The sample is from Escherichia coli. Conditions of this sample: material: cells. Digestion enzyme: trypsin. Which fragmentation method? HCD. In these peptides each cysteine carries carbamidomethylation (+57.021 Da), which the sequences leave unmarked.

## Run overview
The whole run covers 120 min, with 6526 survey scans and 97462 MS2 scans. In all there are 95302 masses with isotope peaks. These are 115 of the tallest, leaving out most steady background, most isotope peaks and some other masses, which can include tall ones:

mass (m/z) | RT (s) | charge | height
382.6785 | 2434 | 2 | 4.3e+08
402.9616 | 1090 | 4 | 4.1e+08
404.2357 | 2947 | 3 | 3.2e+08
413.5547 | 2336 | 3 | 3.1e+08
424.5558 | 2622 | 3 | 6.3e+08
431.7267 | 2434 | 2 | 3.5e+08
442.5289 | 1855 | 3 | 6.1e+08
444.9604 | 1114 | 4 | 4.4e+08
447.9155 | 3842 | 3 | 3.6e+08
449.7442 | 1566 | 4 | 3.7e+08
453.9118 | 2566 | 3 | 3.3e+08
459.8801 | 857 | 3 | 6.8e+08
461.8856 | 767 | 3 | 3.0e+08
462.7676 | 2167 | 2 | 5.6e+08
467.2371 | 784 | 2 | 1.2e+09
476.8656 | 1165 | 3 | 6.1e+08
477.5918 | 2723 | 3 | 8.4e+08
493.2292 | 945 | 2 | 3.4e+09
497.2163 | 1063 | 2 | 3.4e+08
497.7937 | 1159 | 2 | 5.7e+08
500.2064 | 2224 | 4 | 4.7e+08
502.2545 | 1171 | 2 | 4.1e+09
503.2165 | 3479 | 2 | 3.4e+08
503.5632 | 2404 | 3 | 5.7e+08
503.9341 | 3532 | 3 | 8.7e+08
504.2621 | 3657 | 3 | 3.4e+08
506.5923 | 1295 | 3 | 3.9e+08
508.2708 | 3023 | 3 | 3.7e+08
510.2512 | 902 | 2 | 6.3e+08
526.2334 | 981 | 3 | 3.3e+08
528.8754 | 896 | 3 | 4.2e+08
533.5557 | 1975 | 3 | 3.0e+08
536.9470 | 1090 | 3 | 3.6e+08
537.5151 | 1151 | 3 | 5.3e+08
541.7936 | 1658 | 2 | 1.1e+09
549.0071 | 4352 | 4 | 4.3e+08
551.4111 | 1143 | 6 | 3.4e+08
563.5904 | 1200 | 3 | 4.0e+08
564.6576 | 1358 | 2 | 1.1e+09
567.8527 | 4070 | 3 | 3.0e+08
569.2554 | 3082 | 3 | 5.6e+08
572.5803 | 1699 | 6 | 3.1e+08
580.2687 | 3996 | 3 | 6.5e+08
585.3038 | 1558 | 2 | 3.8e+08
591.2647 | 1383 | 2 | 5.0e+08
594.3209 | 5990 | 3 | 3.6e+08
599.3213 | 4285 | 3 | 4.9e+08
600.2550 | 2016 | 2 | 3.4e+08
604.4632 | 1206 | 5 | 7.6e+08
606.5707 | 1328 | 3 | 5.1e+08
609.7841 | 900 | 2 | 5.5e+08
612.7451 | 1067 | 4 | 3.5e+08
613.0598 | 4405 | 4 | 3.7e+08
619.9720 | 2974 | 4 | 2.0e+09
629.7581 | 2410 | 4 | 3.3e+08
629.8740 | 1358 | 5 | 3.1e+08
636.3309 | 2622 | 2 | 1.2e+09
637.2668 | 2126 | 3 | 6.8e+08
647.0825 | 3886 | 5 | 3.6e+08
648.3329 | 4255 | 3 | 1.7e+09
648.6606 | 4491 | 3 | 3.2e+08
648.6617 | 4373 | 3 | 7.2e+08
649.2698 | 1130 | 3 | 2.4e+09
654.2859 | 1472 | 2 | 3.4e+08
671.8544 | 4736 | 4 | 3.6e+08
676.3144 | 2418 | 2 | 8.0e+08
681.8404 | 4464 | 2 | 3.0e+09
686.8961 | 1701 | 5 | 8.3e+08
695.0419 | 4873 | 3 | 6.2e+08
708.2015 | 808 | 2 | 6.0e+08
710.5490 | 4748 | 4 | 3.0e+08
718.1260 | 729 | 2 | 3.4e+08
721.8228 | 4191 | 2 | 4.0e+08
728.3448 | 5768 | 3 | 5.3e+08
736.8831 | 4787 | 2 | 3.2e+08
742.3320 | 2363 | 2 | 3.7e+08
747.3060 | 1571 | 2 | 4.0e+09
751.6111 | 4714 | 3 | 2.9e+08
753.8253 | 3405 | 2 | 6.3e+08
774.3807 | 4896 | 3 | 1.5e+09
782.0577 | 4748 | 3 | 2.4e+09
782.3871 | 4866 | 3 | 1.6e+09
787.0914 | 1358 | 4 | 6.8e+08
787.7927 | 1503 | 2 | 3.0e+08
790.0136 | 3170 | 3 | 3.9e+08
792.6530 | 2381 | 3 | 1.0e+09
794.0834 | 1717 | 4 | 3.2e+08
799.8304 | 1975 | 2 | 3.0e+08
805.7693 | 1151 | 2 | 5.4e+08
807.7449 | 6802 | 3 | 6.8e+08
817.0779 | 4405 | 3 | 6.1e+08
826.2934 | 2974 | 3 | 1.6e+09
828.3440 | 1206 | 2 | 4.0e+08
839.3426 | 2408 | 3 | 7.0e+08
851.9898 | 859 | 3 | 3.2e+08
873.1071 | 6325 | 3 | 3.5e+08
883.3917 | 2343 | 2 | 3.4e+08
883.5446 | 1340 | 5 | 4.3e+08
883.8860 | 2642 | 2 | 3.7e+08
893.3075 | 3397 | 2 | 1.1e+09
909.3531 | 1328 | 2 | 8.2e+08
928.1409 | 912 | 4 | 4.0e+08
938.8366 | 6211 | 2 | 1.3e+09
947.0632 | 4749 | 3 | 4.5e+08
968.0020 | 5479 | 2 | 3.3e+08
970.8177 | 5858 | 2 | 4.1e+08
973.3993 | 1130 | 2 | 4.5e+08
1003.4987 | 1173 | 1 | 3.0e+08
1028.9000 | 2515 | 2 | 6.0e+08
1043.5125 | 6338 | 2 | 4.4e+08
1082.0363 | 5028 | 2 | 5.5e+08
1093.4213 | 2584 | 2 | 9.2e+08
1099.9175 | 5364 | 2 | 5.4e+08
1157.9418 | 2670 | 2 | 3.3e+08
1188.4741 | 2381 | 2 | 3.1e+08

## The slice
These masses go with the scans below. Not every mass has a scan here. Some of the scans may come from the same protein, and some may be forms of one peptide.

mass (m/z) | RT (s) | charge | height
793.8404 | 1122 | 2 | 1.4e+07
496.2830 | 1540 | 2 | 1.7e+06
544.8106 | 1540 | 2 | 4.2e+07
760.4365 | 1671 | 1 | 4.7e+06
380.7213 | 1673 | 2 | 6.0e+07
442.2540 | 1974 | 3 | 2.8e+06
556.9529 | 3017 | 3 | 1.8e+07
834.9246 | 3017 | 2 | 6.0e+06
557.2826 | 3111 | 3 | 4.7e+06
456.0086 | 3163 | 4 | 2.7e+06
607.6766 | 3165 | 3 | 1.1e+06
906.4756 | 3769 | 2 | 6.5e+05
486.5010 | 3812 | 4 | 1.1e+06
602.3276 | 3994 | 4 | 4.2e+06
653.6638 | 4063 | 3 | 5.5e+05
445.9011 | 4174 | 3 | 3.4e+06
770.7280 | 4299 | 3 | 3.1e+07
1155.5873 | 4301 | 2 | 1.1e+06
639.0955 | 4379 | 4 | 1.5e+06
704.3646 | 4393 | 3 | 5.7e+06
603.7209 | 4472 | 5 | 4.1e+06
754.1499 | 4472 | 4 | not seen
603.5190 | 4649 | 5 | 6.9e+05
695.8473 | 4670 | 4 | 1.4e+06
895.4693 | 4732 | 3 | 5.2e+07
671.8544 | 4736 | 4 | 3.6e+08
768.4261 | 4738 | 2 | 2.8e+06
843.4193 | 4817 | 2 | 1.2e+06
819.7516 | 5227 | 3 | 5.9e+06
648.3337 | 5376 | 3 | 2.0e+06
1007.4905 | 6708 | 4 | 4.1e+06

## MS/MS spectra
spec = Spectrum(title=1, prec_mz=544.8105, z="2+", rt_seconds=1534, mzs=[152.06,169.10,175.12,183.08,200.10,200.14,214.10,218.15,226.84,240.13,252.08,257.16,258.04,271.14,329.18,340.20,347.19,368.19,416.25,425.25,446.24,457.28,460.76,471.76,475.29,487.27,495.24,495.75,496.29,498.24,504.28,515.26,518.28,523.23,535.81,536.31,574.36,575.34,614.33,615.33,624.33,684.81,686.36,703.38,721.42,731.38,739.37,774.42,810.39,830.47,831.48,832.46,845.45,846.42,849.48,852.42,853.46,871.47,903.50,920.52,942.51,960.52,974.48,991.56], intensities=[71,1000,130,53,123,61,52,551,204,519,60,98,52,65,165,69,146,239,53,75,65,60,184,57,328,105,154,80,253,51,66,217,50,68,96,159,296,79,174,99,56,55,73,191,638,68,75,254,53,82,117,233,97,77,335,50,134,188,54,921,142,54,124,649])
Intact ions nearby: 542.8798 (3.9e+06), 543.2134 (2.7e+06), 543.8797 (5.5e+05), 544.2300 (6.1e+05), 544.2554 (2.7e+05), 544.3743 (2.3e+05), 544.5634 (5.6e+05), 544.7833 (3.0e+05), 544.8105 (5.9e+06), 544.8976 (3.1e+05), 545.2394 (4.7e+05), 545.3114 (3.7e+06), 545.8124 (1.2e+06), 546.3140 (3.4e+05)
Putative peptide: PAAQFVKEAK
Match confidence: very strong
Alternatives: nothing close
Protein: Phosphocarrier protein HPr (ptsH, P0AA06)
Peak assignments:
- 169.10: b2
- 200.10: int. AQ
- 200.14: y2-H2O
- 218.15: y2
- 240.13: b3
- 271.14: int. AAQ
- 329.18: y3-H2O
- 340.20: a4
- 347.19: y3
- 368.19: b4
- 425.25: y7++
- 446.24: int. AQFV
- 457.28: y4-H2O
- 460.76: y8++
- 471.76: b9++
- 475.29: y4
- 487.27: a5
- 496.29: y9++
- 498.24: b5-NH3
- 504.28: int. FVKE
- 515.26: b5
- 574.36: y5
- 614.33: b6
- 721.42: y6
- 831.48: y7-H2O
- 832.46: y7-NH3
- 849.48: y7
- 853.46: b8-H2O
- 871.47: b8
- 903.50: y8-NH3
- 920.52: y8
- 942.51: b9
- 991.56: y9

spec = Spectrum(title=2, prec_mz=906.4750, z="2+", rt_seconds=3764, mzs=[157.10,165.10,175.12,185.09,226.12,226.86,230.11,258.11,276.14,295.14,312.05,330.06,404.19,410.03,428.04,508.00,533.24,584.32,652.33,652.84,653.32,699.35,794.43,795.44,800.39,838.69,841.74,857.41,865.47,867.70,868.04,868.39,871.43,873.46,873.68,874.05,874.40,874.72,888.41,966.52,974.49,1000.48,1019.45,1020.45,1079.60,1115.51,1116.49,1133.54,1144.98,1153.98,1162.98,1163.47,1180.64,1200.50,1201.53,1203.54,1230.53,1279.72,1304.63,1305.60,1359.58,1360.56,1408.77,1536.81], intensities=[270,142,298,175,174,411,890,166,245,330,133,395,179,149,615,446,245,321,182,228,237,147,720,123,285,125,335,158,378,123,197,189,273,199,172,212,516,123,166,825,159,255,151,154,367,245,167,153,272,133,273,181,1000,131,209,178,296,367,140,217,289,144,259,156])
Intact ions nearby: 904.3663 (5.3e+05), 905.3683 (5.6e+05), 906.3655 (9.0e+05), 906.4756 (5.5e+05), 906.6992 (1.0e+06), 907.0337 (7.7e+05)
Putative peptide: FQQEVTITAPNGLHTR
Match confidence: very strong
Alternatives: nothing close
Protein: Phosphocarrier protein HPr (ptsH, P0AA06)
Peak assignments:
- 175.12: y1
- 276.14: b2
- 404.19: b3
- 533.24: b4
- 794.43: y7
- 865.47: y8
- 966.52: y9
- 1079.60: y10
- 1180.64: y11
- 1279.72: y12
- 1408.77: y13
- 1536.81: y14

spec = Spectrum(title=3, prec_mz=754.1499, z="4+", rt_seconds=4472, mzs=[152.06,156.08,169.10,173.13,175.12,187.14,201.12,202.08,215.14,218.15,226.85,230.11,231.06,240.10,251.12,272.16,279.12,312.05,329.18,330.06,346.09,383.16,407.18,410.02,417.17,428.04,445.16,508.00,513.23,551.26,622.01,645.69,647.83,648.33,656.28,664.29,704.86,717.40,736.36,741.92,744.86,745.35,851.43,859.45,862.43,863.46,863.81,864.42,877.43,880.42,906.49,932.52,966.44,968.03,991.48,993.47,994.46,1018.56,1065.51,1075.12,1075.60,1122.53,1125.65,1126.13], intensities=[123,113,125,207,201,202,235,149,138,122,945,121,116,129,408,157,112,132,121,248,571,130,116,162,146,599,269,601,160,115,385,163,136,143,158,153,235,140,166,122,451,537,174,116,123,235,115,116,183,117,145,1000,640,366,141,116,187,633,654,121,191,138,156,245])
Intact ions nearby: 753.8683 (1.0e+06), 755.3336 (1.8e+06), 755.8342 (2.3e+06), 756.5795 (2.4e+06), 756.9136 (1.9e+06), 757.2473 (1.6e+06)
Putative peptide: MFQQEVTITAPNGLHTRPAAQFVKEAK isolated at M+1
Match confidence: strong
Alternatives: nothing close
Protein: Phosphocarrier protein HPr (ptsH, P0AA06)
Peak assignments:
- 201.12: y2-NH3
- 218.15: y2
- 251.12: a2
- 279.12: b2
- 329.18: y3-H2O
- 407.18: b3
- 622.01: y17+++
- 645.69: y18+++
- 741.92: y13++
- 932.52: y17++
- 968.03: y18++
- 1018.56: y19++
- 1075.12: y20++

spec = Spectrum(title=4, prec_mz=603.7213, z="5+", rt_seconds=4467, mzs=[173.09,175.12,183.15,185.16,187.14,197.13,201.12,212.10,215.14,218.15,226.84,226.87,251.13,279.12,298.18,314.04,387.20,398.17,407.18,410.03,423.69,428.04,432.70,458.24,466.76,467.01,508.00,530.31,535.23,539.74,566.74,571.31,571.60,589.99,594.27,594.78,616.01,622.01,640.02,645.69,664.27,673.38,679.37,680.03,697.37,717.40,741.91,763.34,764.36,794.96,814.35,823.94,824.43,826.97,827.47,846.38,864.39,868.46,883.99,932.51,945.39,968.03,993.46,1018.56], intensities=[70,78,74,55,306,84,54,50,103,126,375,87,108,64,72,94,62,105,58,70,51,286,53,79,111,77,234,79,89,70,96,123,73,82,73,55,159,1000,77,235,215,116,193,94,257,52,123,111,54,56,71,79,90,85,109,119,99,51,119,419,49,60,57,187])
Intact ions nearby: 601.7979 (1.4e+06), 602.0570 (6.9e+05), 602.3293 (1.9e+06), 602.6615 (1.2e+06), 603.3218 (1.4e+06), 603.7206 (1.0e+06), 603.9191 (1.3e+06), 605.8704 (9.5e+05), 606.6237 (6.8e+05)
Putative peptide: MFQQEVTITAPNGLHTRPAAQFVKEAK isolated at M+2
Match confidence: very strong
Alternatives: nothing close
Protein: Phosphocarrier protein HPr (ptsH, P0AA06)
Peak assignments:
- 173.09: int. TA
- 187.14: int. TI-CO
- 197.13: int. TI-H2O
- 201.12: y2-NH3
- 212.10: int. PN
- 215.14: int. TI
- 218.15: y2
- 251.13: a2
- 279.12: b2
- 407.18: b3
- 535.23: b4
- 622.01: y17+++
- 645.69: y18+++
- 664.27: b5
- 673.38: y12++
- 679.37: y19+++
- 741.91: y13++
- 763.34: b6
- 826.97: y15++
- 827.47: y15++ M+1
- 846.38: b7-H2O
- 864.39: b7
- 883.99: y16++
- 932.51: y17++
- 968.03: y18++
- 1018.56: y19++

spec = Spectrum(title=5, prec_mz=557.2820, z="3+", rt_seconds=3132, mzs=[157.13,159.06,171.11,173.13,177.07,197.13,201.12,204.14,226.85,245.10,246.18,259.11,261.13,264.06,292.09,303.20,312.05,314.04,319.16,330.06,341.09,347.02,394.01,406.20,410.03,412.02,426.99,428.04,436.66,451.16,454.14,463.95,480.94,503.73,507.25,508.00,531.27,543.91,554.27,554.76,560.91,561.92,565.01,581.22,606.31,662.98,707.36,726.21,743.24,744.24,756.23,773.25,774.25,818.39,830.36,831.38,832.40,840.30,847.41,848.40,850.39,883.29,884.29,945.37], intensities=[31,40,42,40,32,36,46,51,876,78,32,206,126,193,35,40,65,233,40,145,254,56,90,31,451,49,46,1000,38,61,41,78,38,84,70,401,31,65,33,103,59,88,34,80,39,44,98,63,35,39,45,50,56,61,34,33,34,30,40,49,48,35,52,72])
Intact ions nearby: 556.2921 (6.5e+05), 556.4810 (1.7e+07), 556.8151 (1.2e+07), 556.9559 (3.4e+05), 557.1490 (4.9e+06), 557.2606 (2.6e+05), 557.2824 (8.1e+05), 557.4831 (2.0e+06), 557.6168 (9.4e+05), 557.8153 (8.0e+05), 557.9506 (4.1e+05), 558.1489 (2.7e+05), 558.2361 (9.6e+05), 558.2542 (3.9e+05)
Putative peptide: EAKGFTSEITVTSN[+0.9840]GK
Match confidence: moderate
Alternatives: nothing close
Protein: Phosphocarrier protein HPr (ptsH, P0AA06), if the peptide is right
Peak assignments:
- 204.14: y2
- 319.16: y3
- 406.20: y4
- 507.25: y5
- 606.31: y6
- 707.36: y7
- 832.40: b8-H2O
- 850.39: b8

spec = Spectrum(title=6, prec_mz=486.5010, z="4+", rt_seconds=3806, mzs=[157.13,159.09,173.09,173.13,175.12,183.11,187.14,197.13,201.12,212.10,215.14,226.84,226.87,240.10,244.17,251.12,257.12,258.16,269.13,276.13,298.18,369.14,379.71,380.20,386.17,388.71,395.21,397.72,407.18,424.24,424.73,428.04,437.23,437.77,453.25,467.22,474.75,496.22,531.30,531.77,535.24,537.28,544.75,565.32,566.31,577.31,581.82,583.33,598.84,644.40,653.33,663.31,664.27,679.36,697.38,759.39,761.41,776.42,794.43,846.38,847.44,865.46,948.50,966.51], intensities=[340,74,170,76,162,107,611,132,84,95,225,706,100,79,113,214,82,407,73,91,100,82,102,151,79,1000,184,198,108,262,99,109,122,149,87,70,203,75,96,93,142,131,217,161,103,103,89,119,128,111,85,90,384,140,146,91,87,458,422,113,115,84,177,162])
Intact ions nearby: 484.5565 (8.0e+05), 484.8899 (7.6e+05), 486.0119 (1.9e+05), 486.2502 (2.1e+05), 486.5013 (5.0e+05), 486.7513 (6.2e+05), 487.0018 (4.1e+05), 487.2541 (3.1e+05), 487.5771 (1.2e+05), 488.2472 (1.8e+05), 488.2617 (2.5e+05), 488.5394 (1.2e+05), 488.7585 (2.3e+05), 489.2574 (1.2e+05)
Against scan 2, this peptide measures about 131.04 Da heavier. Recurring here: that scan's y1, y7, y8 and y9. Moved by the same mass: that scan's b2 to 407.18 (b3 here), b3 to 535.24 (b4 here), b4 to 664.27 (b5 here).
Putative peptide: MFQQEVTITAPNGLHTR
Match confidence: very strong
Alternatives: nothing close
Protein: Phosphocarrier protein HPr (ptsH, P0AA06)
Peak assignments:
- 173.09: int. TA
- 173.13: int. VT-CO
- 175.12: y1
- 183.11: int. VT-H2O
- 187.14: int. TI-CO
- 197.13: int. TI-H2O
- 201.12: int. VT
- 212.10: int. PN
- 215.14: int. TI
- 251.12: a2
- 257.12: int. QQ
- 258.16: y2-H2O
- 276.13: int. FQ
- 386.17: int. QQE
- 388.71: y7-H2O++
- 395.21: y3-H2O
- 397.72: y7++
- 407.18: b3
- 424.24: y8-H2O++
- 474.75: y9-H2O++
- 531.30: y10-H2O++
- 535.24: b4
- 565.32: y5-H2O
- 566.31: y5-NH3
- 581.82: y11-H2O++
- 583.33: y5
- 664.27: b5
- 679.36: y6-H2O
- 697.38: y6
- 776.42: y7-H2O
- 794.43: y7
- 846.38: b7-H2O
- 847.44: y8-H2O
- 865.46: y8
- 948.50: y9-H2O
- 966.51: y9

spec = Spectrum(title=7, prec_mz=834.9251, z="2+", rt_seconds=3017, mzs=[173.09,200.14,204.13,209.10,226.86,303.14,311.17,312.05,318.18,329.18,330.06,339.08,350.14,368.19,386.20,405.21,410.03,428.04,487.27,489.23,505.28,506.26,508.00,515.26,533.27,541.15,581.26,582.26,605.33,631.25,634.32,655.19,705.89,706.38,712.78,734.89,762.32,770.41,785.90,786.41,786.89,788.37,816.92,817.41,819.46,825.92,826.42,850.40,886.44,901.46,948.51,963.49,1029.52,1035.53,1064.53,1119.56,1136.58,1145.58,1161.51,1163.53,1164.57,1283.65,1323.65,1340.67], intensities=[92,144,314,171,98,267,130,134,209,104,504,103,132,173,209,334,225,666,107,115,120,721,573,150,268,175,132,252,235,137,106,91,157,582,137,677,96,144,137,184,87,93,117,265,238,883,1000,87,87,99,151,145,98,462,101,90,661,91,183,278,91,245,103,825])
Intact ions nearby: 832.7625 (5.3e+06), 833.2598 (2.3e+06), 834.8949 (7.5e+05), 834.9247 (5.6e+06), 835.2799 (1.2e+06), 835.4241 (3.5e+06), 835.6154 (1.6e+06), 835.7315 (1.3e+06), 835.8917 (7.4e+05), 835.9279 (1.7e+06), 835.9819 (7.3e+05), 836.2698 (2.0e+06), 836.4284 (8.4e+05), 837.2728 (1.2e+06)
Putative peptide: EAKGFTSEITVTSNGK
Match confidence: very strong
Alternatives: nothing close
Protein: Phosphocarrier protein HPr (ptsH, P0AA06)
Peak assignments:
- 173.09: a2
- 200.14: int. AK
- 204.13: y2
- 311.17: b3-H2O
- 318.18: y3
- 329.18: b3
- 368.19: b4-H2O
- 386.20: b4
- 405.21: y4
- 489.23: y5-NH3
- 505.28: a5
- 506.26: y5
- 515.26: b5-H2O
- 533.27: b5
- 605.33: y6
- 634.32: b6
- 706.38: y7
- 734.89: y14++
- 770.41: y15++
- 819.46: y8
- 825.92: parent-H2O++
- 826.42: parent-NH3++
- 850.40: b8
- 948.51: y9
- 963.49: b9
- 1035.53: y10
- 1064.53: b10
- 1119.56: y11-NH3
- 1136.58: y11
- 1145.58: b11-H2O
- 1283.65: y12
- 1323.65: y13-NH3
- 1340.67: y13

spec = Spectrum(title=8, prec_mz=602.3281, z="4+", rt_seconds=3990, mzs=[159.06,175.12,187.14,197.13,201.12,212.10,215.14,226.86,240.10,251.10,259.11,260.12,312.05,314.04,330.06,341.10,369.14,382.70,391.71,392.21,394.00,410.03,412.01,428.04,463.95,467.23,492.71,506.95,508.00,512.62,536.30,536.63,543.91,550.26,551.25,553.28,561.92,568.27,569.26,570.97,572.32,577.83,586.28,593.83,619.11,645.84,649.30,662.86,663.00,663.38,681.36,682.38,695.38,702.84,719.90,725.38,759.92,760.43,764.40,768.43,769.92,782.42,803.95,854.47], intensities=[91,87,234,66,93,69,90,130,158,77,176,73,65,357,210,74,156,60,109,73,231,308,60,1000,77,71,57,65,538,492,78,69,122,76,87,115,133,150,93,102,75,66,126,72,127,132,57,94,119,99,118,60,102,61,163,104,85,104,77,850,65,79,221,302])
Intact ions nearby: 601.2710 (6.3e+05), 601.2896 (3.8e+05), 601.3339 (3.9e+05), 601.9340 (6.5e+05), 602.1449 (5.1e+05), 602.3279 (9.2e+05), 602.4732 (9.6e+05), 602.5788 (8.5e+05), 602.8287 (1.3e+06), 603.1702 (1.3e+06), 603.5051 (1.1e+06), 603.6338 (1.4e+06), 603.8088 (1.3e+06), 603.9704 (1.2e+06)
Putative peptide: QQEVTITAPNGLHTRPAAQFVK
Match confidence: strong
Alternatives: nothing close
Protein: Phosphocarrier protein HPr (ptsH, P0AA06)
Peak assignments:
- 197.13: y3++
- 240.10: b2-NH3
- 369.14: b3-NH3
- 467.23: b4-H2O
- 512.62: y14+++
- 536.30: y15+++
- 568.27: b5-H2O
- 569.26: b5-NH3
- 577.83: y10++
- 586.28: b5
- 663.38: y6
- 681.36: b6-H2O
- 719.90: y13++
- 759.92: y14-NH3++
- 760.43: y7
- 768.43: y14++
- 803.95: y15++
- 854.47: y16++

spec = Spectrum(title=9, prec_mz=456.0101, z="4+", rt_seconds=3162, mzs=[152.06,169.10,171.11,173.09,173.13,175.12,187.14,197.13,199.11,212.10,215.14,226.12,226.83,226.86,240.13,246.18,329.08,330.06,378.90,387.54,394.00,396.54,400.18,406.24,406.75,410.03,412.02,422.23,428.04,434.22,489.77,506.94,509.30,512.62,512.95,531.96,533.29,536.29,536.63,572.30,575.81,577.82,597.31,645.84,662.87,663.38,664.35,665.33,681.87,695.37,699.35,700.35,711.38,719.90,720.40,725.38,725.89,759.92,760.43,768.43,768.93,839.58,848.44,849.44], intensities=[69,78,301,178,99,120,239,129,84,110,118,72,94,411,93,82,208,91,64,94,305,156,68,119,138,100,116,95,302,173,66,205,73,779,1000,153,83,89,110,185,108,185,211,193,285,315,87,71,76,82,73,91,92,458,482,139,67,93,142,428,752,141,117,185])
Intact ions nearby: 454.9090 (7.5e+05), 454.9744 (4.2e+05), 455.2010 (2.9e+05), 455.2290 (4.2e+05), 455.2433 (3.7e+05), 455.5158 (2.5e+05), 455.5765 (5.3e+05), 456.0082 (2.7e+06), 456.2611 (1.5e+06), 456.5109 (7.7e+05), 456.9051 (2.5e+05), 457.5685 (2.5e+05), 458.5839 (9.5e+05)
Compared with scan 8, this peptide measures about 585.27 Da lighter. Recurring here: scan 8's y3++, y6, y7, y10++, y13++, y14++, y14+++ and y15+++.
Putative peptide: ITAPNGLHTRPAAQFVK
Match confidence: very strong
Alternatives: nothing close
Protein: Phosphocarrier protein HPr (ptsH, P0AA06)
Peak assignments:
- 187.14: a2
- 197.13: y3++
- 215.14: b2
- 240.13: int. PAA
- 246.18: y2
- 509.30: y9++
- 512.62: y14+++
- 512.95: y14+++ M+1
- 536.29: y15+++
- 536.63: y15+++ M+1
- 577.82: y10++
- 662.87: y12++
- 663.38: y6
- 711.38: y13-NH3++
- 719.90: y13++
- 720.40: y13++ M+1
- 759.92: y14-NH3++
- 760.43: y7
- 768.43: y14++
- 768.93: y14++ M+1

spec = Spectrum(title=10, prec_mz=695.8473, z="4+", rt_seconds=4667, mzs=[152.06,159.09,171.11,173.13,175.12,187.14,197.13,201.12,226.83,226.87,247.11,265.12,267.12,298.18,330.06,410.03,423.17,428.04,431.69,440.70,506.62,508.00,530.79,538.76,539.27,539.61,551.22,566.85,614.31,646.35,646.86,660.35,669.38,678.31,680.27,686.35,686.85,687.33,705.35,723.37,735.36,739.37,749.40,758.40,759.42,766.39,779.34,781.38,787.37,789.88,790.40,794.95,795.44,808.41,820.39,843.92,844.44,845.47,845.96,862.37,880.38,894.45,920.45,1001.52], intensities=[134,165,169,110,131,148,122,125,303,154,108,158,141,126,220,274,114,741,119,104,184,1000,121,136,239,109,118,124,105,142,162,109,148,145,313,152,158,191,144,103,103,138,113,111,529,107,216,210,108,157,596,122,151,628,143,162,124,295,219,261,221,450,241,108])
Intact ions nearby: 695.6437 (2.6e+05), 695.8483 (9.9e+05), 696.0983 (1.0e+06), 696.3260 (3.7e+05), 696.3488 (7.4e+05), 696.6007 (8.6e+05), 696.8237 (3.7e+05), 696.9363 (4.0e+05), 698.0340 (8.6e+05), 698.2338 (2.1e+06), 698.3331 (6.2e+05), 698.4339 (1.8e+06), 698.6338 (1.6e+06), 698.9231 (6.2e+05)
Putative peptide: M[+15.9949]FQQEVTITAPNGLHT[+79.9663]RPAAQFVK
Match confidence: strong
Alternatives: nothing close
Protein: Phosphocarrier protein HPr (ptsH, P0AA06)
Peak assignments:
- 197.13: y3++
- 267.12: a2
- 423.17: b3
- 539.27: y14+++
- 551.22: b4
- 646.35: y6-NH3
- 680.27: b5
- 759.42: y14-H3PO4++
- 779.34: b6
- 794.95: y15-H3PO4++
- 795.44: y15-H3PO4++ M+1
- 808.41: y14++
- 843.92: y15++
- 845.47: y16-H3PO4++
- 862.37: b7-H2O
- 880.38: b7
- 894.45: y16++
- 1001.52: y18++

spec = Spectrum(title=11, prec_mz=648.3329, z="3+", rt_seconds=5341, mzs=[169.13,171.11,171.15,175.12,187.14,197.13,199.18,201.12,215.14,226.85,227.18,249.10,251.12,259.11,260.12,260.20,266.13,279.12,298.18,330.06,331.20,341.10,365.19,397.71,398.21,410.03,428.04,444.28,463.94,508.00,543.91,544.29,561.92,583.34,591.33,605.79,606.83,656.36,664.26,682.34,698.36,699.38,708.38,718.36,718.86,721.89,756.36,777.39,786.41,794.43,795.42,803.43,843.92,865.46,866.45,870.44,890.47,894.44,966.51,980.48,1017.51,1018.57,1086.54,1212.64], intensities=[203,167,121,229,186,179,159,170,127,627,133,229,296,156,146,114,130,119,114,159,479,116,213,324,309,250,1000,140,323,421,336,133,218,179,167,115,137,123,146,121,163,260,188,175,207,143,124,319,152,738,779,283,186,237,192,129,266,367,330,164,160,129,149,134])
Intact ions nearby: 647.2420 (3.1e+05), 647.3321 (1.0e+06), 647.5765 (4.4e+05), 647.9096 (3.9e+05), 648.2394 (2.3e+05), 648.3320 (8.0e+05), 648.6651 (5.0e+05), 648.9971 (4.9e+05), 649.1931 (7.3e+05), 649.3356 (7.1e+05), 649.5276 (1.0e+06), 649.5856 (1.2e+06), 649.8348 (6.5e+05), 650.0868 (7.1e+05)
The same neutral mass as scan 6, in a different charge state, but 26 min later. Shared peaks include that scan's y1, y7, y7++, y8 and y9.
Putative peptide: MFQQEVTITAPNGLHTR
Match confidence: strong
Alternatives: nothing close
Protein: Phosphocarrier protein HPr (ptsH, P0AA06)
Peak assignments:
- 175.12: y1
- 251.12: a2
- 279.12: b2
- 397.71: y7++
- 777.39: y7-NH3
- 794.43: y7
- 865.46: y8
- 966.51: y9

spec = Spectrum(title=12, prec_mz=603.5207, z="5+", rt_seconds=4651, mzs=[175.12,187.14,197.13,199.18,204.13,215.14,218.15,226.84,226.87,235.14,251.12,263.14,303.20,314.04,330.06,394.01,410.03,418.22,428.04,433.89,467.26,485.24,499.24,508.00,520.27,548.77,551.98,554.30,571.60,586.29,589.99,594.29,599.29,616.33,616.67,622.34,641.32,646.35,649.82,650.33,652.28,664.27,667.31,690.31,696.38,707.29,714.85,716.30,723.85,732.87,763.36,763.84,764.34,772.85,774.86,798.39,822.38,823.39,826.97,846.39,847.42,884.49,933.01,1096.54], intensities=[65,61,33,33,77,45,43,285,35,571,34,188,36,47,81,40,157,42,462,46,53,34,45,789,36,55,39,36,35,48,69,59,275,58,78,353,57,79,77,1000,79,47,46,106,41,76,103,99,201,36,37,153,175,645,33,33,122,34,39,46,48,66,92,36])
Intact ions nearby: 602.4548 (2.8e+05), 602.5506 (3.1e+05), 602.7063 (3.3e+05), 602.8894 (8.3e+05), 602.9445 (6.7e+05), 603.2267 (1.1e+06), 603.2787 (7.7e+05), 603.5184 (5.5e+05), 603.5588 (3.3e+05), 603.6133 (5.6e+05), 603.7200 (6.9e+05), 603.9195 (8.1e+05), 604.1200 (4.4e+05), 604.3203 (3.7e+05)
Putative peptide: MFQQEVTITAPN[+0.9840]GLHTRPAAQFVKEAK
Match confidence: weak
Alternatives: nothing close
Protein: Phosphocarrier protein HPr (ptsH, P0AA06), if the peptide is right
Peak assignments:
- 218.15: y2
- 251.12: a2
- 589.99: y16+++
- 622.34: y17+++
- 664.27: b5
- 763.36: b6
- 826.97: y15++
- 846.39: b7-H2O
- 884.49: y16++
- 933.01: y17++

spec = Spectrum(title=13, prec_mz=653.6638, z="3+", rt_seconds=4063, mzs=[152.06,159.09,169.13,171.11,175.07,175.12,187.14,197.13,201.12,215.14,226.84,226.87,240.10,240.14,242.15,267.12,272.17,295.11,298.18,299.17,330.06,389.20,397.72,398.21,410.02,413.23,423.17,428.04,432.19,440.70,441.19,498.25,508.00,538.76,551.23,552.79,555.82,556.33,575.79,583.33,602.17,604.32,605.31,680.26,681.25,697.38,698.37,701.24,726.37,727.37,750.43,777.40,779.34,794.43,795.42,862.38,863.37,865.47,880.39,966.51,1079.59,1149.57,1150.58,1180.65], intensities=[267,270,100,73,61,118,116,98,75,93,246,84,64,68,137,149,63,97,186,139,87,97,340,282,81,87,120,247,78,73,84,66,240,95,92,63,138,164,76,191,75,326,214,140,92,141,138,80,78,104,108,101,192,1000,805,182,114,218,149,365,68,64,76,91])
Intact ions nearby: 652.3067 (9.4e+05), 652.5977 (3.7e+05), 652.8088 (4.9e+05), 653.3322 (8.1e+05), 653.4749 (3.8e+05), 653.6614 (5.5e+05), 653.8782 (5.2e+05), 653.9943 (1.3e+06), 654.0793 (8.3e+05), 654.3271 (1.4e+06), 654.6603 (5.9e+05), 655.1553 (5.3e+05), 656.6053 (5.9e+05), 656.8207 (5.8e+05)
Against scan 11, this peptide measures about 15.99 Da heavier. Shared peaks include scan 11's y1, y7, y7++, y8 and y9. Shifted by that mass: scan 11's b2 to 295.11.
Putative peptide: M[+15.9949]FQQEVTITAPNGLHTR
Match confidence: very strong
Alternatives: nothing close
Protein: Phosphocarrier protein HPr (ptsH, P0AA06)
Peak assignments:
- 171.11: int. GL
- 175.12: y1
- 187.14: int. TI-CO
- 197.13: int. TI-H2O
- 201.12: int. VT
- 215.14: int. TI
- 267.12: a2
- 295.11: b2
- 389.20: y7-NH3++
- 397.72: y7++
- 413.23: y3
- 423.17: b3
- 551.23: b4
- 583.33: y5
- 680.26: b5
- 697.38: y6
- 777.40: y7-NH3
- 779.34: b6
- 794.43: y7
- 862.38: b7-H2O
- 863.37: b7-NH3
- 865.47: y8
- 880.39: b7
- 966.51: y9
- 1079.59: y10
- 1180.65: y11

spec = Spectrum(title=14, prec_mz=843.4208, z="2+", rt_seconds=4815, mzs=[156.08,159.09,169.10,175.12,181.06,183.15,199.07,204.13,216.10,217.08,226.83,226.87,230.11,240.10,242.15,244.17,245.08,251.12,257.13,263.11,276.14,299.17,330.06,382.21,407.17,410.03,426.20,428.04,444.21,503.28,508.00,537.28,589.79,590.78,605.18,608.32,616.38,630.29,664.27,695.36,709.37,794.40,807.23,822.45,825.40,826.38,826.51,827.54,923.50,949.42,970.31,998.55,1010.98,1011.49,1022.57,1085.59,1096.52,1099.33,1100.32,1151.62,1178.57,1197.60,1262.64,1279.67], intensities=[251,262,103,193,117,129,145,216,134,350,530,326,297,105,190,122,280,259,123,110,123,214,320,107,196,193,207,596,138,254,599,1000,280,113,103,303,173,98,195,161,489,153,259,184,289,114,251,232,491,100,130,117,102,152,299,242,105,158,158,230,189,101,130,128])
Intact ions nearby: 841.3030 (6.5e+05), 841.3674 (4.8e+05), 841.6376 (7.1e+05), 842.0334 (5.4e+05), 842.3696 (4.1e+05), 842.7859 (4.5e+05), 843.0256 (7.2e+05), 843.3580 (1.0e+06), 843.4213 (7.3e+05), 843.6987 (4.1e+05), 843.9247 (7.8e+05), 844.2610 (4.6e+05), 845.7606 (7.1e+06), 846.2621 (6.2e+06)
Compared with scan 6, this peptide measures about 257.15 Da lighter. The peaks in common include scan 6's b3 and b5. Moved by the same mass: scan 6's y7 to 537.28 (y5 here), y8 to 608.32 (y6 here), y9 to 709.37 (y7 here).
Putative peptide: MFQQEVTITAPNGLH
Match confidence: very strong
Alternatives: nothing close
Protein: Phosphocarrier protein HPr (ptsH, P0AA06)
Peak assignments:
- 156.08: y1
- 251.12: a2
- 382.21: int. PNGL
- 407.17: b3
- 503.28: y10-NH3++
- 537.28: y5
- 608.32: y6
- 664.27: b5
- 695.36: y13-H2O++
- 709.37: y7
- 822.45: y8
- 923.50: y9
- 1022.57: y10
- 1151.62: y11
- 1262.64: y12-NH3
- 1279.67: y12

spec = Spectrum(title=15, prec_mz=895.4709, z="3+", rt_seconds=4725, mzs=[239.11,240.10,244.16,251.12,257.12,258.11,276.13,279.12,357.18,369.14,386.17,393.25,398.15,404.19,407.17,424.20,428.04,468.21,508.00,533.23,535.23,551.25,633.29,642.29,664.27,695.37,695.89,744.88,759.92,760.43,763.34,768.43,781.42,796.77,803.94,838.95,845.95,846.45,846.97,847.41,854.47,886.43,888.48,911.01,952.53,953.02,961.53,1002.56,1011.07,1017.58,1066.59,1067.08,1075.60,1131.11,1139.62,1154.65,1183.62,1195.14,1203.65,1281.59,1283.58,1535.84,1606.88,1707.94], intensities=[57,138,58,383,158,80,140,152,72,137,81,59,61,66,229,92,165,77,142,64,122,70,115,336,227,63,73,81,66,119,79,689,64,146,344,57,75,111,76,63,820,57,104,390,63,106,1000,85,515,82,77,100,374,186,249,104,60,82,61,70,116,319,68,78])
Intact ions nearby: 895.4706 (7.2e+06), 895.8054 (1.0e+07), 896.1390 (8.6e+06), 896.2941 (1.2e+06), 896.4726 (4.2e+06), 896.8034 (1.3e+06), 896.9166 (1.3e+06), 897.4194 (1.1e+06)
Relative to scan 8, the neutral mass is about 278.11 Da heavier. The peaks in common include that scan's y7, y14++, y15++ and y16++.
Putative peptide: MFQQEVTITAPNGLHTRPAAQFVK
Match confidence: very strong
Alternatives: nothing close
Protein: Phosphocarrier protein HPr (ptsH, P0AA06)
Peak assignments:
- 239.11: int. HT
- 240.10: int. QE-H2O
- 251.12: a2
- 257.12: int. QQ
- 258.11: int. QE
- 276.13: int. FQ
- 279.12: b2
- 357.18: int. QEV
- 386.17: int. QQE
- 393.25: y3
- 404.19: int. FQQ
- 407.17: b3
- 533.23: int. FQQE
- 535.23: b4
- 664.27: b5
- 759.92: y14-NH3++
- 760.43: y7
- 763.34: b6
- 768.43: y14++
- 803.94: y15++
- 845.95: y16-NH3++
- 854.47: y16++
- 911.01: y17++
- 952.53: y18-H2O++
- 953.02: y18-NH3++
- 961.53: y18++
- 1002.56: y19-NH3++
- 1011.07: y19++
- 1017.58: y9
- 1066.59: y20-H2O++
- 1067.08: y20-NH3++
- 1075.60: y20++
- 1131.11: y21-NH3++
- 1139.62: y21++
- 1154.65: y10
- 1195.14: y22-NH3++
- 1203.65: y22++
- 1535.84: y14
- 1606.88: y15
- 1707.94: y16

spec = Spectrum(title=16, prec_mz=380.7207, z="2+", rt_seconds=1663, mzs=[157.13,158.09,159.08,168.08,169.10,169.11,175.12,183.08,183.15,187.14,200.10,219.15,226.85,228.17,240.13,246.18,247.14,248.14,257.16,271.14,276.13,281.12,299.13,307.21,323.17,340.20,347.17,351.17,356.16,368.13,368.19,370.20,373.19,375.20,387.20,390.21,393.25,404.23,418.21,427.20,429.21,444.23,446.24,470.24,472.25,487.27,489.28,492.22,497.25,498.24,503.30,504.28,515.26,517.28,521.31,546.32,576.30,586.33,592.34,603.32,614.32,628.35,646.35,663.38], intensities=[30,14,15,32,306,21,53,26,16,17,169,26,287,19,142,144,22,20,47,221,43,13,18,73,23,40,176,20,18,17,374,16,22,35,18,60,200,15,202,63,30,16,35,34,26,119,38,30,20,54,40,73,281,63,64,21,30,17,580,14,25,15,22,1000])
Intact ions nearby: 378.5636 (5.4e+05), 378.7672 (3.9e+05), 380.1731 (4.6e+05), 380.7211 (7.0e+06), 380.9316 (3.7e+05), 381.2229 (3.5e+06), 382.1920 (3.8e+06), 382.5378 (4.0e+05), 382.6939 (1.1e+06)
Against scan 1, this peptide measures about 328.18 Da lighter. The peaks in common include that scan's b2, b3, b4, b5 and b6. Shifted by that mass: that scan's y5 to 246.18 (y2 here), y6 to 393.25 (y3 here), y7 to 521.31 (y4 here), y8 to 592.34 (y5 here), y9 to 663.38 (y6 here).
Putative peptide: PAAQFVK
Match confidence: very strong
Alternatives: nothing close
Protein: Phosphocarrier protein HPr (ptsH, P0AA06)
Peak assignments:
- 169.10: b2
- 200.10: int. AQ
- 219.15: int. FV-CO
- 228.17: y2-H2O
- 240.13: b3
- 246.18: y2
- 247.14: int. FV
- 248.14: int. QF-CO
- 271.14: int. AAQ
- 276.13: int. QF
- 340.20: a4
- 347.17: int. AQF
- 351.17: b4-NH3
- 368.19: b4
- 375.20: int. QFV
- 393.25: y3
- 418.21: int. AAQF
- 446.24: int. AQFV
- 487.27: a5
- 497.25: b5-H2O
- 498.24: b5-NH3
- 503.30: y4-H2O
- 504.28: y4-NH3
- 515.26: b5
- 521.31: y4
- 586.33: a6
- 592.34: y5
- 614.32: b6
- 646.35: y6-NH3
- 663.38: y6

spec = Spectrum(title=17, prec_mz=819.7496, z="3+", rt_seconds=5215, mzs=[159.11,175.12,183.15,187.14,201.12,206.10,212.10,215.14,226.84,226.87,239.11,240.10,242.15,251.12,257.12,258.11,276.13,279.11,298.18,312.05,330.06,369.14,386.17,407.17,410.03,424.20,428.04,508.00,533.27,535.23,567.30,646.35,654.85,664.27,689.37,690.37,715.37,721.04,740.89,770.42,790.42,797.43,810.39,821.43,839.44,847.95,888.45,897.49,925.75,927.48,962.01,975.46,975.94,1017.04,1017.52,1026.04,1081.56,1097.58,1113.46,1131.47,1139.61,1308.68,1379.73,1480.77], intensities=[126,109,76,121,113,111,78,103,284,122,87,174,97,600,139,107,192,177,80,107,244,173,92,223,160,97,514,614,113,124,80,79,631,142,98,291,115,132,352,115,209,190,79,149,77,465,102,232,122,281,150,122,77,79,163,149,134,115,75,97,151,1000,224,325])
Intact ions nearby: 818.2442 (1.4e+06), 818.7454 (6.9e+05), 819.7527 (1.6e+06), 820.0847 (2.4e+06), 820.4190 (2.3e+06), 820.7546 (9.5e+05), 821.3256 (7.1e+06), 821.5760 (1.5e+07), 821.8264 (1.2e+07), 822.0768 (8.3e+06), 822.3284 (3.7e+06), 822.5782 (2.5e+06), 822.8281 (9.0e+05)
Relative to scan 15, the neutral mass is about 227.16 Da lighter. The peaks in common include scan 15's b2, b3, b4 and b5. Shifted by that mass, divided by the ion's charge: that scan's y7 to 533.27 (y5 here), y9 to 790.42 (y7 here), y10 to 927.48 (y8 here), y14 to 1308.68 (y12 here), y14++ to 654.85 (y12++ here).
Putative peptide: MFQQEVTITAPNGLHTRPAAQF
Match confidence: very strong
Alternatives: nothing close
Protein: Phosphocarrier protein HPr (ptsH, P0AA06)
Peak assignments:
- 187.14: int. TI-CO
- 201.12: int. VT
- 212.10: int. PN
- 215.14: int. TI
- 239.11: int. HT
- 240.10: int. QE-H2O
- 251.12: a2
- 257.12: int. QQ
- 258.11: int. QE
- 276.13: y2-H2O
- 279.11: b2
- 386.17: int. QQE
- 407.17: b3
- 533.27: y5
- 535.23: b4
- 654.85: y12++
- 664.27: b5
- 689.37: y6
- 690.37: y13++
- 740.89: y14++
- 790.42: y7
- 797.43: y15++
- 839.44: y16-NH3++
- 847.95: y16++
- 897.49: y17++
- 927.48: y8
- 962.01: y18++
- 1017.04: y19-H2O++
- 1017.52: y19-NH3++
- 1026.04: y19++
- 1081.56: y20-NH3++
- 1097.58: y10
- 1308.68: y12
- 1379.73: y13
- 1480.77: y14

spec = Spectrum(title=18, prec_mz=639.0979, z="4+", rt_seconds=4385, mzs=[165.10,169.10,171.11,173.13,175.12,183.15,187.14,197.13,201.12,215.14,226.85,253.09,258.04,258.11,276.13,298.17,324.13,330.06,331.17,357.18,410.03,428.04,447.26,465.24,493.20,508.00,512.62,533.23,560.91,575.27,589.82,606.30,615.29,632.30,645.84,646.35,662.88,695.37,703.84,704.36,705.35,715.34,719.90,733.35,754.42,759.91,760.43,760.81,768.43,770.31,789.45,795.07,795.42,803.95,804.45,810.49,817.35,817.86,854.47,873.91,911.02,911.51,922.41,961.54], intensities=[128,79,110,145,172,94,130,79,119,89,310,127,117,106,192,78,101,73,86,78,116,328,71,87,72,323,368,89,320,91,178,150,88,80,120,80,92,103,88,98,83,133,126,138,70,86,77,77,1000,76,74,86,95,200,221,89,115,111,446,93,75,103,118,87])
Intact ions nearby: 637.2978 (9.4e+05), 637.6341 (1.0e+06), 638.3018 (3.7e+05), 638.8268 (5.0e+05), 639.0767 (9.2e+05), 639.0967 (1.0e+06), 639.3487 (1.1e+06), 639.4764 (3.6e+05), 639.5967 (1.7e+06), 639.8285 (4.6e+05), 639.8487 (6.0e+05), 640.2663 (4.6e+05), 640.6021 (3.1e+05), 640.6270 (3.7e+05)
Against scan 15, this peptide measures about 131.03 Da lighter. Shared peaks include scan 15's y7, y14++, y15++, y16++, y17++ and y18++.
Putative peptide: FQQEVTITAPNGLHTRPAAQFVK
Match confidence: very strong
Alternatives: nothing close
Protein: Phosphocarrier protein HPr (ptsH, P0AA06)
Peak assignments:
- 197.13: y3++
- 276.13: b2
- 357.18: int. QEV
- 512.62: y14+++
- 533.23: b4
- 615.29: b5-NH3
- 632.30: b5
- 646.35: y6-NH3
- 662.88: y12++
- 705.35: a6
- 715.34: b6-H2O
- 719.90: y13++
- 733.35: b6
- 759.91: y14-NH3++
- 760.43: y7
- 768.43: y14++
- 795.42: y15-NH3++
- 803.95: y15++
- 804.45: y15++ M+1
- 854.47: y16++
- 911.02: y17++
- 961.54: y18++

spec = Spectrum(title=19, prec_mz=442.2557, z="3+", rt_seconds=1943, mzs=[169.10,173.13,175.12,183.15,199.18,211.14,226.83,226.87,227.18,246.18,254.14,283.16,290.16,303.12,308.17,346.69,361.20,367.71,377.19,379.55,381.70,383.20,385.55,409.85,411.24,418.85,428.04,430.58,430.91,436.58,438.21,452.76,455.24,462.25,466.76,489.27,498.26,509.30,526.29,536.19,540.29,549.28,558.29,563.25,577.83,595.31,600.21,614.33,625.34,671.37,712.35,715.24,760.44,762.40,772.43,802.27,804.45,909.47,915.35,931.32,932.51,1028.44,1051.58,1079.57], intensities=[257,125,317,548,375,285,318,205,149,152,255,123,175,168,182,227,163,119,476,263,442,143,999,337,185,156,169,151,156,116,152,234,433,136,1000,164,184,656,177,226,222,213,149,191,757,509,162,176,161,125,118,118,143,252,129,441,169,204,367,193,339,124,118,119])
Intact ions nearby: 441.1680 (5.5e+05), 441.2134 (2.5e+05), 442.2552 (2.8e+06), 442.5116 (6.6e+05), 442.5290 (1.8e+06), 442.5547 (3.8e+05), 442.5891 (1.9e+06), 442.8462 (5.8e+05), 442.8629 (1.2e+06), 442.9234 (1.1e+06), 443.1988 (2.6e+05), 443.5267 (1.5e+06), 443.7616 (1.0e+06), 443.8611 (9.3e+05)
Against scan 9, this peptide measures about 496.27 Da lighter. Recurring here: that scan's y2, y7, y9++ and y10++.
Putative peptide: GLHTRPAAQFVK
Match confidence: very strong
Alternatives: nothing close
Protein: Phosphocarrier protein HPr (ptsH, P0AA06)
Peak assignments:
- 246.18: y2
- 283.16: b5++
- 290.16: b3-H2O
- 308.17: b3
- 385.55: y10+++
- 466.76: b9++
- 509.30: y9++
- 540.29: b10++
- 577.83: y10++
- 614.33: int. PAAQFV
- 760.44: y7
- 804.45: b8
- 932.51: b9
- 1051.58: a10
- 1079.57: b10

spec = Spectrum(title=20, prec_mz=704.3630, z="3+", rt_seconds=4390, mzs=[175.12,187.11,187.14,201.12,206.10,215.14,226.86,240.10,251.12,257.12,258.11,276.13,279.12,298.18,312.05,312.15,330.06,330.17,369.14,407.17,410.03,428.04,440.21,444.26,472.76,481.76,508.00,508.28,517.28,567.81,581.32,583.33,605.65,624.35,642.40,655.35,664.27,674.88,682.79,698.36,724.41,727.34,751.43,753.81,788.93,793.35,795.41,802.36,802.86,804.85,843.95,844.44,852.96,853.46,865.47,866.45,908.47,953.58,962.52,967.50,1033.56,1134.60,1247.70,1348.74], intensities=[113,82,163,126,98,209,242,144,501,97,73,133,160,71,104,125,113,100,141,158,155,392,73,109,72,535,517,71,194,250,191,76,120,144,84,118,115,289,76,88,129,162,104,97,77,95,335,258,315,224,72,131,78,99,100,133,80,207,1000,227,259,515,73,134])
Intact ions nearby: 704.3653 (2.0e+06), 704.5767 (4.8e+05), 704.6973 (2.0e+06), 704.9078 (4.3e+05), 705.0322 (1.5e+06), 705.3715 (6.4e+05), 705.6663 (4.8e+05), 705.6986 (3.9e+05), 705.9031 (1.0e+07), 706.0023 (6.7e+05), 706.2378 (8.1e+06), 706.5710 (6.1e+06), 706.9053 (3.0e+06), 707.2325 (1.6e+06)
Compared with scan 11, this peptide measures about 168.09 Da heavier. Recurring here: scan 11's b2. Moved by the same mass, divided by the ion's charge: that scan's y7 to 962.52 (y9 here), y7++ to 481.76 (y9++ here), y8 to 1033.56 (y10 here), y9 to 1134.60 (y11 here).
Putative peptide: MFQQEVTITAPNGLHTRPA
Match confidence: very strong
Alternatives: nothing close
Protein: Phosphocarrier protein HPr (ptsH, P0AA06)
Peak assignments:
- 187.11: y2
- 187.14: int. TI-CO
- 201.12: int. VT
- 215.14: int. TI
- 240.10: int. QE-H2O
- 251.12: a2
- 257.12: int. QQ
- 258.11: int. QE
- 276.13: int. FQ
- 279.12: b2
- 312.15: int. EVT-H2O
- 330.17: int. EVT
- 407.17: b3
- 444.26: y4
- 472.76: y9-H2O++
- 481.76: y9++
- 508.28: y10-H2O++
- 517.28: y10++
- 567.81: y11++
- 581.32: y5
- 624.35: y12++
- 664.27: b5
- 674.88: y13++
- 698.36: parent-H2O+++
- 724.41: y14++
- 788.93: y15++
- 843.95: y16-H2O++
- 844.44: y16-NH3++
- 852.96: y16++
- 853.46: y16++ M+1
- 865.47: y8
- 908.47: y17-NH3++
- 962.52: y9
- 1033.56: y10
- 1134.60: y11
- 1348.74: y13

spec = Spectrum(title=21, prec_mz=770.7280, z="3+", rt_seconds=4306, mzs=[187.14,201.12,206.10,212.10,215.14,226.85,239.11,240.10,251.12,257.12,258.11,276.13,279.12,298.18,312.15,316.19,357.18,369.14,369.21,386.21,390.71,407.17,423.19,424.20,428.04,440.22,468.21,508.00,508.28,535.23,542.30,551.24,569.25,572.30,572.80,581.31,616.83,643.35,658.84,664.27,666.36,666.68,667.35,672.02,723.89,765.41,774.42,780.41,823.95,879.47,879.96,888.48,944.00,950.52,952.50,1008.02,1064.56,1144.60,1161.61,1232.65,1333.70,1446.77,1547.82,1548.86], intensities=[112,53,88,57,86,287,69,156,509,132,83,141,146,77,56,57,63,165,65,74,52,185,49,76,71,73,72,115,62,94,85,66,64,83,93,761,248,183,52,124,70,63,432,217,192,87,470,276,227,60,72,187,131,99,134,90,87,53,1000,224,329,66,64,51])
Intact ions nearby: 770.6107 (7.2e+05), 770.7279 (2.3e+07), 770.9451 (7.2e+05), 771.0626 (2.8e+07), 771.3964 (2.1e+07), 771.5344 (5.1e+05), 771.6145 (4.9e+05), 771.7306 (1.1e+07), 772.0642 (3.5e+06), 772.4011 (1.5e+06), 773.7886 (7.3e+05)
Relative to scan 17, the neutral mass is about 147.06 Da lighter. Recurring here: scan 17's b2, b3 and b4. Moved by the same mass: that scan's y5 to 386.21 (y4 here), y6 to 542.30 (y5 here), y7 to 643.35 (y6 here), y8 to 780.41 (y7 here), y10 to 950.52 (y9 here).
Putative peptide: MFQQEVTITAPNGLHTRPAAQ
Match confidence: very strong
Alternatives: nothing close
Protein: Phosphocarrier protein HPr (ptsH, P0AA06)
Peak assignments:
- 187.14: int. TI-CO
- 201.12: int. VT
- 212.10: int. PN
- 215.14: int. TI
- 239.11: int. HT
- 240.10: int. QE-H2O
- 251.12: a2
- 257.12: int. QQ
- 258.11: int. QE
- 276.13: int. FQ
- 279.12: b2
- 298.18: int. TIT-H2O
- 316.19: int. TIT
- 357.18: int. QEV
- 386.21: y4
- 390.71: y7++
- 407.17: b3
- 535.23: b4
- 542.30: y5
- 572.30: y11-H2O++
- 572.80: y11-NH3++
- 581.31: y11++
- 616.83: y12++
- 643.35: y6
- 658.84: y13-NH3++
- 667.35: y13++
- 723.89: y14++
- 765.41: y15-H2O++
- 774.42: y15++
- 780.41: y7
- 823.95: y16++
- 879.47: y17-H2O++
- 879.96: y17-NH3++
- 888.48: y17++
- 944.00: y18-NH3++
- 950.52: y9
- 952.50: y18++
- 1008.02: y19-NH3++
- 1064.56: y10
- 1161.61: y11
- 1232.65: y12
- 1333.70: y13
- 1446.77: y14
- 1547.82: y15

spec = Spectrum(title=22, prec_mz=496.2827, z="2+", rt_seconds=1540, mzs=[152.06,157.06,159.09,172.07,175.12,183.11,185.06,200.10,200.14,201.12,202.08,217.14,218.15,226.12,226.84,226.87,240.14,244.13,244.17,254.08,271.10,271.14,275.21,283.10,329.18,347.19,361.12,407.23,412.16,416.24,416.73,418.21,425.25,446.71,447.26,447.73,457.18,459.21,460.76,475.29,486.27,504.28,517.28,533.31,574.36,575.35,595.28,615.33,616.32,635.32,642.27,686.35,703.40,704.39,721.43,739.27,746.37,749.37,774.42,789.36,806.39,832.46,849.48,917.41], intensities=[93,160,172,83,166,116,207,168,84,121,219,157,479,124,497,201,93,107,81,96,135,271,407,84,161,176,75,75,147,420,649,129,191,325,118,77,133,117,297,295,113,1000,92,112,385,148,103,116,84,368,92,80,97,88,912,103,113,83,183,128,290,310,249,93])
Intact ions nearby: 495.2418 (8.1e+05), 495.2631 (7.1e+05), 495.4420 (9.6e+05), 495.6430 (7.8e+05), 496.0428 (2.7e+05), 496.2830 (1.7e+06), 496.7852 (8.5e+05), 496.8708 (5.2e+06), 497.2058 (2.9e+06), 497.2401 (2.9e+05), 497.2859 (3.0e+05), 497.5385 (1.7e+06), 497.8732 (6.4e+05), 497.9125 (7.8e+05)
Against scan 1, this peptide measures about 97.06 Da lighter. The two peak together, so the shorter may have broken off the longer in the ion source. The peaks in common include that scan's y2, y3, y4, y5, y6, y7, y7++ and y8++. Shifted by that mass: that scan's b4 to 271.14 (b3 here), b5 to 418.21 (b4 here), b6 to 517.28 (b5 here), b8 to 774.42 (b7 here).
Putative peptide: AAQFVKEAK
Match confidence: very strong
Alternatives: nothing close
Protein: Phosphocarrier protein HPr (ptsH, P0AA06)
Peak assignments:
- 200.10: int. AQ
- 200.14: y2-H2O
- 201.12: y2-NH3
- 218.15: y2
- 271.14: b3
- 329.18: y3-H2O
- 347.19: y3
- 416.24: y7-H2O++
- 416.73: y7-NH3++
- 418.21: b4
- 425.25: y7++
- 460.76: y8++
- 475.29: y4
- 517.28: b5
- 574.36: y5
- 721.43: y6
- 774.42: b7
- 832.46: y7-NH3
- 849.48: y7

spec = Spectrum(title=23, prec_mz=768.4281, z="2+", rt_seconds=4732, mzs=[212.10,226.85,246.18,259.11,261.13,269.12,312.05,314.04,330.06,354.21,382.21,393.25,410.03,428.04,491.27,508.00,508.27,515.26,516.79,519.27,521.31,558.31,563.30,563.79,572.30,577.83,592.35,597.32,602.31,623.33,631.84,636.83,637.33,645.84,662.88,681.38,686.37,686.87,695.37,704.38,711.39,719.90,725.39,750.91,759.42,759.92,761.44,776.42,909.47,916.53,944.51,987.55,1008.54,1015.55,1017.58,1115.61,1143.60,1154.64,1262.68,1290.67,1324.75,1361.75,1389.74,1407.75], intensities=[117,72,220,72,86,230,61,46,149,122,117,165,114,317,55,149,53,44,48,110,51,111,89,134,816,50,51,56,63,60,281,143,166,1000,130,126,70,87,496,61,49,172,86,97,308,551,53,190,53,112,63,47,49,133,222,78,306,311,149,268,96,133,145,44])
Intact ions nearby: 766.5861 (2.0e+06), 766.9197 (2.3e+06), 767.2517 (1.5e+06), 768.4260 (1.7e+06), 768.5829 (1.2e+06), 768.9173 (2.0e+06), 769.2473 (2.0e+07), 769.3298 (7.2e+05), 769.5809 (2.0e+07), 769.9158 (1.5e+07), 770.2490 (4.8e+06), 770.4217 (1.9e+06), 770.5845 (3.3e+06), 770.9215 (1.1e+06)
Compared with scan 19, the neutral mass is about 211.10 Da heavier. The peaks in common include scan 19's y2 and y10++. Moved by the same mass, divided by the ion's charge: that scan's b3 to 519.27 (b5 here), b8 to 1015.55 (b10 here), b9 to 1143.60 (b11 here), b9++ to 572.30 (b11++ here), b10 to 1290.67 (b12 here).
Putative peptide: PNGLHTRPAAQFVK
Match confidence: very strong
Alternatives: nothing close
Protein: Phosphocarrier protein HPr (ptsH, P0AA06)
Peak assignments:
- 212.10: b2
- 246.18: y2
- 269.12: b3
- 354.21: a4
- 382.21: b4
- 393.25: y3
- 491.27: a5
- 508.27: b10++
- 515.26: int. PAAQF
- 519.27: b5
- 521.31: y4
- 563.30: b11-H2O++
- 563.79: b11-NH3++
- 572.30: b11++
- 577.83: y10++
- 592.35: y5
- 602.31: b6-H2O
- 636.83: b12-H2O++
- 637.33: b12-NH3++
- 645.84: b12++
- 662.88: y12++
- 686.37: b13-H2O++
- 686.87: b13-NH3++
- 695.37: b13++
- 711.39: y13-NH3++
- 719.90: y13++
- 759.42: parent-H2O++
- 759.92: parent-NH3++
- 776.42: b7
- 916.53: y8
- 944.51: b9
- 987.55: a10
- 1015.55: b10
- 1017.58: y9
- 1115.61: a11
- 1143.60: b11
- 1154.64: y10
- 1262.68: a12
- 1290.67: b12
- 1324.75: y12
- 1361.75: a13
- 1389.74: b13

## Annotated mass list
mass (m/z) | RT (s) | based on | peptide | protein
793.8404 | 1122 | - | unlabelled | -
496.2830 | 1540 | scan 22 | AAQFVKEAK | ptsH
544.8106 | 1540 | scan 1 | PAAQFVKEAK | ptsH
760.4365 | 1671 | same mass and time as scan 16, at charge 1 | PAAQFVK | ptsH
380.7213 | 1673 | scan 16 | PAAQFVK | ptsH
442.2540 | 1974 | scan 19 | GLHTRPAAQFVK | ptsH
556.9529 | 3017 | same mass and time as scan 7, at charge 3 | EAKGFTSEITVTSNGK | ptsH
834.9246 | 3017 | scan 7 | EAKGFTSEITVTSNGK | ptsH
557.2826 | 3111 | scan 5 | EAKGFTSEITVTSN[+0.9840]GK (uncertain) | ptsH, if the peptide is right
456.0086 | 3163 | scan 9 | ITAPNGLHTRPAAQFVK | ptsH
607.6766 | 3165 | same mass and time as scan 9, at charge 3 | ITAPNGLHTRPAAQFVK | ptsH
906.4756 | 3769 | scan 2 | FQQEVTITAPNGLHTR | ptsH
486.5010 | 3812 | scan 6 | MFQQEVTITAPNGLHTR | ptsH
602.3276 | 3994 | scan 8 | QQEVTITAPNGLHTRPAAQFVK | ptsH
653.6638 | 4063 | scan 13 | M[+15.9949]FQQEVTITAPNGLHTR | ptsH
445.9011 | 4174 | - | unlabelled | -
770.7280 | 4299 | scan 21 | MFQQEVTITAPNGLHTRPAAQ | ptsH
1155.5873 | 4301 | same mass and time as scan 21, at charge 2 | MFQQEVTITAPNGLHTRPAAQ | ptsH
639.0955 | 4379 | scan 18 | FQQEVTITAPNGLHTRPAAQFVK | ptsH
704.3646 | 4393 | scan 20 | MFQQEVTITAPNGLHTRPA | ptsH
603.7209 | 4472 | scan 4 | MFQQEVTITAPNGLHTRPAAQFVKEAK isolated at M+2 | ptsH
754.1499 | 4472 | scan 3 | MFQQEVTITAPNGLHTRPAAQFVKEAK isolated at M+1 | ptsH
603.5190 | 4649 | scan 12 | MFQQEVTITAPN[+0.9840]GLHTRPAAQFVKEAK (only a guess) | ptsH, if the peptide is right
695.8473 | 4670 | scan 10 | M[+15.9949]FQQEVTITAPNGLHT[+79.9663]RPAAQFVK | ptsH
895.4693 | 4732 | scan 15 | MFQQEVTITAPNGLHTRPAAQFVK | ptsH
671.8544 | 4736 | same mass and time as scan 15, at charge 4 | MFQQEVTITAPNGLHTRPAAQFVK | ptsH
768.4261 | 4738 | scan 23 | PNGLHTRPAAQFVK | ptsH
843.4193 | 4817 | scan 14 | MFQQEVTITAPNGLH | ptsH
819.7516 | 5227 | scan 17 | MFQQEVTITAPNGLHTRPAAQF | ptsH
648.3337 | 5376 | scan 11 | MFQQEVTITAPNGLHTR | ptsH
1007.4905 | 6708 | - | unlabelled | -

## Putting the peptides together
- Scans 1, 2, 3, 4, 6, 7, 8, 9, 10, 11, 13, 14, 15, 16, 17, 18, 19, 20, 21, 22 and 23: 17 peptides of Phosphocarrier protein HPr (ptsH, P0AA06). These scans cover residues 1-40 of its 85 residues. Scans 5 and 12 may belong here too.